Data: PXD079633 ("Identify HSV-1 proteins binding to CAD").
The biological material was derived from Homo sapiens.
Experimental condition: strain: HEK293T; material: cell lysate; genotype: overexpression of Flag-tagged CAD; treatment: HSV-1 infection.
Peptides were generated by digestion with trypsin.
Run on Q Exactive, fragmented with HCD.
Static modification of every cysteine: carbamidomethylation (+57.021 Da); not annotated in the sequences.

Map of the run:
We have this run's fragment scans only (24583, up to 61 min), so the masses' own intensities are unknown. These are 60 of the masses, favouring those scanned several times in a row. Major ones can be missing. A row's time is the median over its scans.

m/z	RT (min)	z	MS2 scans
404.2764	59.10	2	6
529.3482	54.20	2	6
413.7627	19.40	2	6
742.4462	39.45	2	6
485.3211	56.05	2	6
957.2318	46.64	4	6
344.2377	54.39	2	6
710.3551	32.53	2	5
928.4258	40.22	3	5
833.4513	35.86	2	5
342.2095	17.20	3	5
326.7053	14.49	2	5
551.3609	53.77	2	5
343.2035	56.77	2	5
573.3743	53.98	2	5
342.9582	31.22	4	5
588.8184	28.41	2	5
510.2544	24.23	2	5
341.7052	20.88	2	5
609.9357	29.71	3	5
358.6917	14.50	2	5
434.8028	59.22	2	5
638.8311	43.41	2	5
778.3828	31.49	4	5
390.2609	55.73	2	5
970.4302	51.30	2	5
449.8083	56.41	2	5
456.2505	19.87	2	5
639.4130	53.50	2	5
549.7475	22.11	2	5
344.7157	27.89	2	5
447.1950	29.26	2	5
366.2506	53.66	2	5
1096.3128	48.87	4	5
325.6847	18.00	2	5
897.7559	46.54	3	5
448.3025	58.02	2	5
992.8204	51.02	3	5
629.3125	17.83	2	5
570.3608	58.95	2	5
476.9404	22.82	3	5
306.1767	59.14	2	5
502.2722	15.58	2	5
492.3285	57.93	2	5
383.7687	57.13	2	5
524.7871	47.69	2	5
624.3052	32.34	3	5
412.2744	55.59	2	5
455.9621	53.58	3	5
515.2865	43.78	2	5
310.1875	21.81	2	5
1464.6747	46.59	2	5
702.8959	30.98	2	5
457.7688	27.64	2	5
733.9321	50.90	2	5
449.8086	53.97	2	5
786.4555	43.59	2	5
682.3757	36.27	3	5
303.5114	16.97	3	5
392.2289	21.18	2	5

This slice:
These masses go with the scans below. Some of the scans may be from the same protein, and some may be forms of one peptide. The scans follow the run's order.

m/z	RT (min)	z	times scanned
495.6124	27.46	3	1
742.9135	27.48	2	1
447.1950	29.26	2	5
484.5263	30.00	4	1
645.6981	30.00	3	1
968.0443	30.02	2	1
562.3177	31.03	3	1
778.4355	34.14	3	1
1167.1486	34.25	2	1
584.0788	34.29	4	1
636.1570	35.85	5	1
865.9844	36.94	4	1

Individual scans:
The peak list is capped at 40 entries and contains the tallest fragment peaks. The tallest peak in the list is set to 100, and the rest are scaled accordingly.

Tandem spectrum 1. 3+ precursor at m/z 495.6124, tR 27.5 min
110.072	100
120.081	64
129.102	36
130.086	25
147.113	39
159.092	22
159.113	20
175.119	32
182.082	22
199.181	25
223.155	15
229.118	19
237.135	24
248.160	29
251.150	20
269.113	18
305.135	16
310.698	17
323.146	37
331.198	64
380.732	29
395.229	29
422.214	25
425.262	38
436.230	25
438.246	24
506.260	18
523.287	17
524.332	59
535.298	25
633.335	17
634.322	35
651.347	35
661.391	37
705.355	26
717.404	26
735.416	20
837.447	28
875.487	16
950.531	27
Shortlist:
  VGQHILSVQQFTK, 99%
Peak labels:
110.072	100	Imm-H
120.081	64	Imm-F
129.102	36	a2
130.086	25	y1-NH3
147.113	39	y1
159.092	22	unknown
159.113	20	unknown
175.119	32	unknown
182.082	22	unknown
199.181	25	unknown
223.155	15	HI-CO internal
229.118	19	unknown
237.135	24	unknown
248.160	29	y2
251.150	20	HI internal
269.113	18	unknown
305.135	16	unknown
310.698	17	unknown
323.146	37	GQH internal
331.198	64	unknown
380.732	29	unknown
395.229	29	y3
422.214	25	b4
425.262	38	unknown
436.230	25	GQHI internal
438.246	24	unknown
506.260	18	y4-NH3
523.287	17	y4
524.332	59	unknown
535.298	25	b5
633.335	17	y5-H2O
634.322	35	y5-NH3
651.347	35	y5
661.391	37	unknown
705.355	26	unknown
717.404	26	b7-H2O
735.416	20	b7
837.447	28	y7
875.487	16	unknown
950.531	27	y8

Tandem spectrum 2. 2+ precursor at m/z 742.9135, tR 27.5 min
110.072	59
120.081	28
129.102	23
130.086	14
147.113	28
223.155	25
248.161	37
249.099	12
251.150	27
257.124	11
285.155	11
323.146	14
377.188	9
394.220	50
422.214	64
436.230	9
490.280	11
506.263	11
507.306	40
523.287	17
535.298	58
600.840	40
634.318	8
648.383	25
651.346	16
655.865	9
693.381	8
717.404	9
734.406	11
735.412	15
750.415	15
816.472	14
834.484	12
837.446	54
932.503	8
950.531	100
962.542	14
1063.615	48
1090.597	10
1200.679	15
Same neutral mass as scan 1, at another charge and at about the same time. Recurring here: that scan's b5, b7, y1, y2, y4, y5, y7 and y8.
Shortlist:
  VGQHILSVQQFTK, 99%
Peak labels:
110.072	59	Imm-H
120.081	28	Imm-F
129.102	23	a2
130.086	14	y1-NH3
147.113	28	y1
223.155	25	HI-CO internal
248.161	37	y2
249.099	12	unknown
251.150	27	HI internal
257.124	11	QQ internal
285.155	11	b3
323.146	14	GQH internal
377.188	9	unknown
394.220	50	a4
422.214	64	b4
436.230	9	GQHI internal
490.280	11	unknown
506.263	11	y4-NH3
507.306	40	a5
523.287	17	y4
535.298	58	b5
600.840	40	y10^2
634.318	8	y5-NH3
648.383	25	b6
651.346	16	y5
655.865	9	y11-H2O^2
693.381	8	y12^2
717.404	9	b7-H2O
734.406	11	p-NH3^2
735.412	15	b7
750.415	15	y6
816.472	14	b8-H2O
834.484	12	b8
837.446	54	y7
932.503	8	unknown
950.531	100	y8
962.542	14	b9
1063.615	48	y9
1090.597	10	b10
1200.679	15	y10

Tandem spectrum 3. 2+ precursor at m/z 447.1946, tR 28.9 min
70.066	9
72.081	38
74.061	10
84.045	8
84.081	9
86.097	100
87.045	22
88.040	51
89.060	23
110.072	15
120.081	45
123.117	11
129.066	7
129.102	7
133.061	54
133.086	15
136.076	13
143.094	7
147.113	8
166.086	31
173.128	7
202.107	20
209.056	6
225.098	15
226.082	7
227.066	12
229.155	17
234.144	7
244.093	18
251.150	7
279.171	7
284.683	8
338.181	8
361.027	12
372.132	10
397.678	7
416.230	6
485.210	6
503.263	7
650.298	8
Shortlist:
  DQM[+15.9949]SHLF, 99%
Peak labels:
70.066	9	unknown
72.081	38	unknown
74.061	10	unknown
84.045	8	Imm-Q-NH3
84.081	9	unknown
86.097	100	Imm-L/I
87.045	22	unknown
88.040	51	a1
89.060	23	unknown
110.072	15	Imm-H
120.081	45	Imm-F
123.117	11	unknown
129.066	7	unknown
129.102	7	unknown
133.061	54	unknown
133.086	15	unknown
136.076	13	unknown
143.094	7	unknown
147.113	8	unknown
166.086	31	y1
173.128	7	unknown
202.107	20	unknown
209.056	6	unknown
225.098	15	SH internal
226.082	7	b2-H2O
227.066	12	b2-NH3
229.155	17	unknown
234.144	7	unknown
244.093	18	b2
251.150	7	HL internal
279.171	7	y2
284.683	8	unknown
338.181	8	SHL internal
361.027	12	unknown
372.132	10	M[+15.9949]SH internal
397.678	7	unknown
416.230	6	y3
485.210	6	unknown
503.263	7	y4
650.298	8	y5

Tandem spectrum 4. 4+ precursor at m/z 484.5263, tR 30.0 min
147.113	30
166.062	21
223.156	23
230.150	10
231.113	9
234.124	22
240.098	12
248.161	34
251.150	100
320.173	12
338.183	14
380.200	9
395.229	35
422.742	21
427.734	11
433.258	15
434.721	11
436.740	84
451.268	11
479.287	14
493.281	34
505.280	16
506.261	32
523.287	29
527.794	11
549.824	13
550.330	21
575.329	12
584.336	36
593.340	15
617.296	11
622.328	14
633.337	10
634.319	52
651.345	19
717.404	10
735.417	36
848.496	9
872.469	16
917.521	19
Relative to scan 1, this peptide measures about 450.26 Da heavier. Recurring here: scan 1's y1, y2, y3, y4 and y5. Moved by the same mass: that scan's b4 to 872.47 (b8 here).
Shortlist:
  LHSLVGQHILSVQQFTK, 99%
Peak labels:
147.113	30	y1
166.062	21	unknown
223.156	23	a2
230.150	10	y2-H2O
231.113	9	unknown
234.124	22	unknown
240.098	12	unknown
248.161	34	y2
251.150	100	b2
320.173	12	b3-H2O
338.183	14	b3
380.200	9	unknown
395.229	35	y3
422.742	21	unknown
427.734	11	b8-H2O^2
433.258	15	b4-H2O
434.721	11	unknown
436.740	84	b8^2
451.268	11	b4
479.287	14	unknown
493.281	34	b9^2
505.280	16	y4-H2O
506.261	32	y4-NH3
523.287	29	y4
527.794	11	unknown
549.824	13	b10^2
550.330	21	b5
575.329	12	unknown
584.336	36	b11-H2O^2
593.340	15	b11^2
617.296	11	unknown
622.328	14	unknown
633.337	10	y5-H2O
634.319	52	y5-NH3
651.345	19	y5
717.404	10	b7-H2O
735.417	36	b7
848.496	9	unknown
872.469	16	b8
917.521	19	unknown

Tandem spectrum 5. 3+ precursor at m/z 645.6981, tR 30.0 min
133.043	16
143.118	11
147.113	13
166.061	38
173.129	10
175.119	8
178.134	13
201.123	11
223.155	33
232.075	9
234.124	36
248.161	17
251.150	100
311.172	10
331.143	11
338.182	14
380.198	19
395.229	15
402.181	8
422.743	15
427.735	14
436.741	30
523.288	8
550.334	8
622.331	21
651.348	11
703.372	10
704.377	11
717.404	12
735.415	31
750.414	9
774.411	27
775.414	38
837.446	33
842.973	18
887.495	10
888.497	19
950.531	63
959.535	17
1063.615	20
Same neutral mass as scan 4, at another charge and at about the same time. The peaks in common include scan 4's b5, b7, b8^2, y1, y2, y3, y4 and y5.
Shortlist:
  LHSLVGQHILSVQQFTK, 99%
Peak labels:
133.043	16	unknown
143.118	11	unknown
147.113	13	y1
166.061	38	unknown
173.129	10	SL-CO internal
175.119	8	unknown
178.134	13	unknown
201.123	11	SL internal
223.155	33	a2
232.075	9	unknown
234.124	36	unknown
248.161	17	y2
251.150	100	b2
311.172	10	unknown
331.143	11	unknown
338.182	14	b3
380.198	19	unknown
395.229	15	y3
402.181	8	unknown
422.743	15	unknown
427.735	14	b8-H2O^2
436.741	30	b8^2
523.288	8	y4
550.334	8	b5
622.331	21	unknown
651.348	11	y5
703.372	10	unknown
704.377	11	unknown
717.404	12	b7-H2O
735.415	31	b7
750.414	9	y6
774.411	27	unknown
775.414	38	unknown
837.446	33	y7
842.973	18	y15^2
887.495	10	unknown
888.497	19	unknown
950.531	63	y8
959.535	17	unknown
1063.615	20	y9

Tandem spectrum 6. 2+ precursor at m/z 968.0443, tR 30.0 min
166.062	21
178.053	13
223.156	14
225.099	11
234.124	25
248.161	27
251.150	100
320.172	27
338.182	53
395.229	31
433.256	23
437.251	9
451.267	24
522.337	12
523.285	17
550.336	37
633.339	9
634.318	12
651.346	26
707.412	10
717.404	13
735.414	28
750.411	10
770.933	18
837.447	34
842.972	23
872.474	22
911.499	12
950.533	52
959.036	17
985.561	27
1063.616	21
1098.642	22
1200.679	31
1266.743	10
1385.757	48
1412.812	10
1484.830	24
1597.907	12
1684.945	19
The same neutral mass as scan 5, at another charge and at about the same time. The peaks in common include that scan's y3, y4, y5, y6, y7, y8, y9 and y15^2.
Shortlist:
  LHSLVGQHILSVQQFTK, 99%
Peak labels:
166.062	21	unknown
178.053	13	unknown
223.156	14	a2
225.099	11	HS internal
234.124	25	unknown
248.161	27	y2
251.150	100	b2
320.172	27	b3-H2O
338.182	53	b3
395.229	31	y3
433.256	23	b4-H2O
437.251	9	HSLV internal
451.267	24	b4
522.337	12	a5
523.285	17	y4
550.336	37	b5
633.339	9	y5-H2O
634.318	12	y5-NH3
651.346	26	y5
707.412	10	unknown
717.404	13	b7-H2O
735.414	28	b7
750.411	10	y6
770.933	18	b14^2
837.447	34	y7
842.972	23	y15^2
872.474	22	b8
911.499	12	y16^2
950.533	52	y8
959.036	17	p-H2O^2
985.561	27	b9
1063.616	21	y9
1098.642	22	b10
1200.679	31	y10
1266.743	10	b12-H2O
1385.757	48	y12
1412.812	10	b13
1484.830	24	y13
1597.907	12	y14
1684.945	19	y15

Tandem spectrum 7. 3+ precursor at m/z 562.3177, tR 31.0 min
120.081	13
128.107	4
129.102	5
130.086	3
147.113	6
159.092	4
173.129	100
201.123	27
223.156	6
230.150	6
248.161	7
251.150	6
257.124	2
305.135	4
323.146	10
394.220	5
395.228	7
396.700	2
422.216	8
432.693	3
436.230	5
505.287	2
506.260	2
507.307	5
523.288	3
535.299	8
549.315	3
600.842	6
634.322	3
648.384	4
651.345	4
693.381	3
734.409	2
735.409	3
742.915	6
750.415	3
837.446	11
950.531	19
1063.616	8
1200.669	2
Compared with scan 1, the neutral mass is about 200.12 Da heavier. Shared peaks include that scan's y1, y2, y3, y4, y5, y7 and y8. Moved by the same mass: scan 1's b5 to 735.41 (b7 here).
Shortlist:
  SLVGQHILSVQQFTK, 99%
Peak labels:
120.081	13	Imm-F
128.107	4	unknown
129.102	5	y1-H2O
130.086	3	y1-NH3
147.113	6	y1
159.092	4	unknown
173.129	100	a2
201.123	27	b2
223.156	6	HI-CO internal
230.150	6	y2-H2O
248.161	7	y2
251.150	6	HI internal
257.124	2	QQ internal
305.135	4	unknown
323.146	10	GQH internal
394.220	5	unknown
395.228	7	y3
396.700	2	unknown
422.216	8	VGQH internal
432.693	3	unknown
436.230	5	GQHI internal
505.287	2	unknown
506.260	2	y4-NH3
507.307	5	unknown
523.288	3	y4
535.299	8	unknown
549.315	3	unknown
600.842	6	y10^2
634.322	3	y5-NH3
648.384	4	unknown
651.345	4	y5
693.381	3	y12^2
734.409	2	y13-NH3^2
735.409	3	b7
742.915	6	y13^2
750.415	3	y6
837.446	11	y7
950.531	19	y8
1063.616	8	y9
1200.669	2	y10

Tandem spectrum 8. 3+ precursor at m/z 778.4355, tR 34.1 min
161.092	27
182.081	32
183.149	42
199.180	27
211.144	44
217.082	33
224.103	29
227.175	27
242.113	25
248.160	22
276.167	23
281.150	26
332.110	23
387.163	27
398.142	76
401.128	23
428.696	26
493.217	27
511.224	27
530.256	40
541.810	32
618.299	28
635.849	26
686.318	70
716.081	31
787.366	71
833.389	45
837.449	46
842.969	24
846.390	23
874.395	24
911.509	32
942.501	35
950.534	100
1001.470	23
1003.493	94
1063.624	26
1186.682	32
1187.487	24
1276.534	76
Compared with scan 6, this peptide measures about 398.21 Da heavier. The peaks in common include scan 6's y2, y7, y8, y9, y15^2 and y16^2.
Shortlist:
  TSPLLHSLVGQHILSVQQFTK, 90%
Peak labels:
161.092	27	a2
182.081	32	unknown
183.149	42	unknown
199.180	27	unknown
211.144	44	unknown
217.082	33	unknown
224.103	29	unknown
227.175	27	unknown
242.113	25	unknown
248.160	22	y2
276.167	23	unknown
281.150	26	unknown
332.110	23	unknown
387.163	27	unknown
398.142	76	unknown
401.128	23	unknown
428.696	26	unknown
493.217	27	unknown
511.224	27	unknown
530.256	40	unknown
541.810	32	unknown
618.299	28	unknown
635.849	26	b12^2
686.318	70	unknown
716.081	31	unknown
787.366	71	unknown
833.389	45	unknown
837.449	46	y7
842.969	24	y15^2
846.390	23	unknown
874.395	24	unknown
911.509	32	y16^2
942.501	35	unknown
950.534	100	y8
1001.470	23	unknown
1003.493	94	unknown
1063.624	26	y9
1186.682	32	unknown
1187.487	24	unknown
1276.534	76	unknown

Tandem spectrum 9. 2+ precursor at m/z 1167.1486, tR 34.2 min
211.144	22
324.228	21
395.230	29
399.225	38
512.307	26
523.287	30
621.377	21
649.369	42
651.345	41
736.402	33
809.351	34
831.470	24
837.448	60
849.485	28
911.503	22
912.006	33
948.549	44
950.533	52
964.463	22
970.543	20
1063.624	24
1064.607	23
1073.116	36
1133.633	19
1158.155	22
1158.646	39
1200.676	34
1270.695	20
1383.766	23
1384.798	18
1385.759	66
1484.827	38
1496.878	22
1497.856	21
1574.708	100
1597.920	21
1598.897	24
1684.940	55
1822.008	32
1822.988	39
The same neutral mass as scan 8, in a different charge state and at about the same time. Recurring here: that scan's y7, y8, y9 and y16^2.
Shortlist:
  TSPLLHSLVGQHILSVQQFTK, 99%
Peak labels:
211.144	22	PL internal
324.228	21	PLL internal
395.230	29	y3
399.225	38	b4
512.307	26	b5
523.287	30	y4
621.377	21	a6
649.369	42	b6
651.345	41	y5
736.402	33	b7
809.351	34	unknown
831.470	24	b8-H2O
837.448	60	y7
849.485	28	b8
911.503	22	y16^2
912.006	33	y16^2 M+1
948.549	44	b9
950.533	52	y8
964.463	22	unknown
970.543	20	unknown
1063.624	24	y9
1064.607	23	y19-NH3^2
1073.116	36	y19^2
1133.633	19	b11
1158.155	22	p-H2O^2
1158.646	39	p-NH3^2
1200.676	34	y10
1270.695	20	b12
1383.766	23	b13
1384.798	18	unknown
1385.759	66	y12
1484.827	38	y13
1496.878	22	unknown
1497.856	21	unknown
1574.708	100	unknown
1597.920	21	y14
1598.897	24	unknown
1684.940	55	y15
1822.008	32	y16
1822.988	39	unknown

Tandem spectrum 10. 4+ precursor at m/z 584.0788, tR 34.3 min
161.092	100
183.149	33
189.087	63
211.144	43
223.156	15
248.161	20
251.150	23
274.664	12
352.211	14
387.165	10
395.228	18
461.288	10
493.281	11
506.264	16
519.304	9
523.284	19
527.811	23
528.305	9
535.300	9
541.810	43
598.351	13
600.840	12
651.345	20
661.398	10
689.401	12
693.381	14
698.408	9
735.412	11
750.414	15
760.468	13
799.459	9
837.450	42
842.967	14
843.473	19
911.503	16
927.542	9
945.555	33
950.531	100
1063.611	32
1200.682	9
Same neutral mass as scan 8, at another charge and at about the same time. The peaks in common include scan 8's y2, y7, y8, y9, y15^2 and y16^2.
Shortlist:
  TSPLLHSLVGQHILSVQQFTK, 99%
Peak labels:
161.092	100	a2
183.149	33	PL-CO internal
189.087	63	b2
211.144	43	PL internal
223.156	15	LH-CO internal
248.161	20	y2
251.150	23	LH internal
274.664	12	unknown
352.211	14	unknown
387.165	10	unknown
395.228	18	y3
461.288	10	PLLH internal
493.281	11	unknown
506.264	16	y4-NH3
519.304	9	unknown
523.284	19	y4
527.811	23	unknown
528.305	9	unknown
535.300	9	unknown
541.810	43	unknown
598.351	13	unknown
600.840	12	y10^2
651.345	20	y5
661.398	10	unknown
689.401	12	unknown
693.381	14	y12^2
698.408	9	unknown
735.412	11	unknown
750.414	15	y6
760.468	13	unknown
799.459	9	y14^2
837.450	42	y7
842.967	14	y15^2
843.473	19	y15^2 M+1
911.503	16	y16^2
927.542	9	unknown
945.555	33	unknown
950.531	100	y8
1063.611	32	y9
1200.682	9	y10

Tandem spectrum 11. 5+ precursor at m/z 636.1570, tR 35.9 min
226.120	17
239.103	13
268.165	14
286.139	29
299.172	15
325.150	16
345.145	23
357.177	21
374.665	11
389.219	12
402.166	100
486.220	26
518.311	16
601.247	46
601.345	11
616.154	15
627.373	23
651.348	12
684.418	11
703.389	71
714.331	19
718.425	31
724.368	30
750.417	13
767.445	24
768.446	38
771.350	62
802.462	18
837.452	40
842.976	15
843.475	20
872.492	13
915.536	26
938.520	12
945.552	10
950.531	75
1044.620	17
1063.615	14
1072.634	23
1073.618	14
Against scan 10, this peptide measures about 843.46 Da heavier. The peaks in common include scan 10's y5, y6, y7, y8, y9 and y15^2.
Shortlist:
  TPGLLHPQTSPLLHSLVGQHILSVQQFTK, 60%
  something else, 40%
Peak labels:
226.120	17	unknown
239.103	13	unknown
268.165	14	unknown
286.139	29	unknown
299.172	15	unknown
325.150	16	unknown
345.145	23	unknown
357.177	21	unknown
374.665	11	unknown
389.219	12	unknown
402.166	100	unknown
486.220	26	unknown
518.311	16	unknown
601.247	46	unknown
601.345	11	b6-H2O
616.154	15	unknown
627.373	23	unknown
651.348	12	y5
684.418	11	unknown
703.389	71	unknown
714.331	19	unknown
718.425	31	unknown
724.368	30	unknown
750.417	13	y6
767.445	24	unknown
768.446	38	unknown
771.350	62	unknown
802.462	18	unknown
837.452	40	y7
842.976	15	y15^2
843.475	20	y15^2 M+1
872.492	13	unknown
915.536	26	unknown
938.520	12	unknown
945.552	10	unknown
950.531	75	y8
1044.620	17	unknown
1063.615	14	y9
1072.634	23	unknown
1073.618	14	unknown

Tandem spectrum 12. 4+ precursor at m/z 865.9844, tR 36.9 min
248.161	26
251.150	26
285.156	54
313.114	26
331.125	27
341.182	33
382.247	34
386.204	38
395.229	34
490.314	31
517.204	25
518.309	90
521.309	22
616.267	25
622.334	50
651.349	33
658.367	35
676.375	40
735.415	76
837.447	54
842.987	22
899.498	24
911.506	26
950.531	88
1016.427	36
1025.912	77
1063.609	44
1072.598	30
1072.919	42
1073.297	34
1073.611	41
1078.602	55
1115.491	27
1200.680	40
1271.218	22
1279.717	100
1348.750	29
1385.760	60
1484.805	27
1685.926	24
Relative to scan 10, the neutral mass is about 1127.62 Da heavier. Recurring here: scan 10's y2, y3, y5, y7, y8, y9, y10 and y16^2.
Shortlist:
  NLGTPGLLHPQTSPLLHSLVGQHILSVQQFTK, 90%
Peak labels:
248.161	26	y2
251.150	26	LH internal
285.156	54	b3
313.114	26	unknown
331.125	27	unknown
341.182	33	unknown
382.247	34	unknown
386.204	38	b4
395.229	34	y3
490.314	31	unknown
517.204	25	unknown
518.309	90	PGLLH internal
521.309	22	unknown
616.267	25	unknown
622.334	50	unknown
651.349	33	y5
658.367	35	unknown
676.375	40	unknown
735.415	76	unknown
837.447	54	y7
842.987	22	unknown
899.498	24	unknown
911.506	26	y16^2
950.531	88	y8
1016.427	36	unknown
1025.912	77	y28^3
1063.609	44	y9
1072.598	30	unknown
1072.919	42	unknown
1073.297	34	unknown
1073.611	41	unknown
1078.602	55	y30^3
1115.491	27	unknown
1200.680	40	y10
1271.218	22	unknown
1279.717	100	y23^2
1348.750	29	unknown
1385.760	60	y12
1484.805	27	unknown
1685.926	24	unknown

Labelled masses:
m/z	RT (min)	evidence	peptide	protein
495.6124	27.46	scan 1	VGQHILSVQQFTK	CAD
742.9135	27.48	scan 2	VGQHILSVQQFTK	CAD
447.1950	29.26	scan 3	DQM[+15.9949]SHLF	CAD
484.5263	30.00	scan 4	LHSLVGQHILSVQQFTK	CAD
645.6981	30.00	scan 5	LHSLVGQHILSVQQFTK	CAD
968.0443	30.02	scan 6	LHSLVGQHILSVQQFTK	CAD
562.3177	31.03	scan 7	SLVGQHILSVQQFTK	CAD
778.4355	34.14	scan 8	TSPLLHSLVGQHILSVQQFTK	CAD
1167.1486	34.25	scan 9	TSPLLHSLVGQHILSVQQFTK	CAD
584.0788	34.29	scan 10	TSPLLHSLVGQHILSVQQFTK	CAD
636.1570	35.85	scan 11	TPGLLHPQTSPLLHSLVGQHILSVQQFTK (uncertain)	CAD, if the peptide is right
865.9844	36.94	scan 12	NLGTPGLLHPQTSPLLHSLVGQHILSVQQFTK	CAD

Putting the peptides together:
- Scans 1, 2, 3, 4, 5, 6, 7, 8, 9, 10 and 12: 6 peptides of Multifunctional protein CAD (CAD, P27708). These scans cover residues 1903-1941 of its 2225 residues. Scan 11 may belong here too.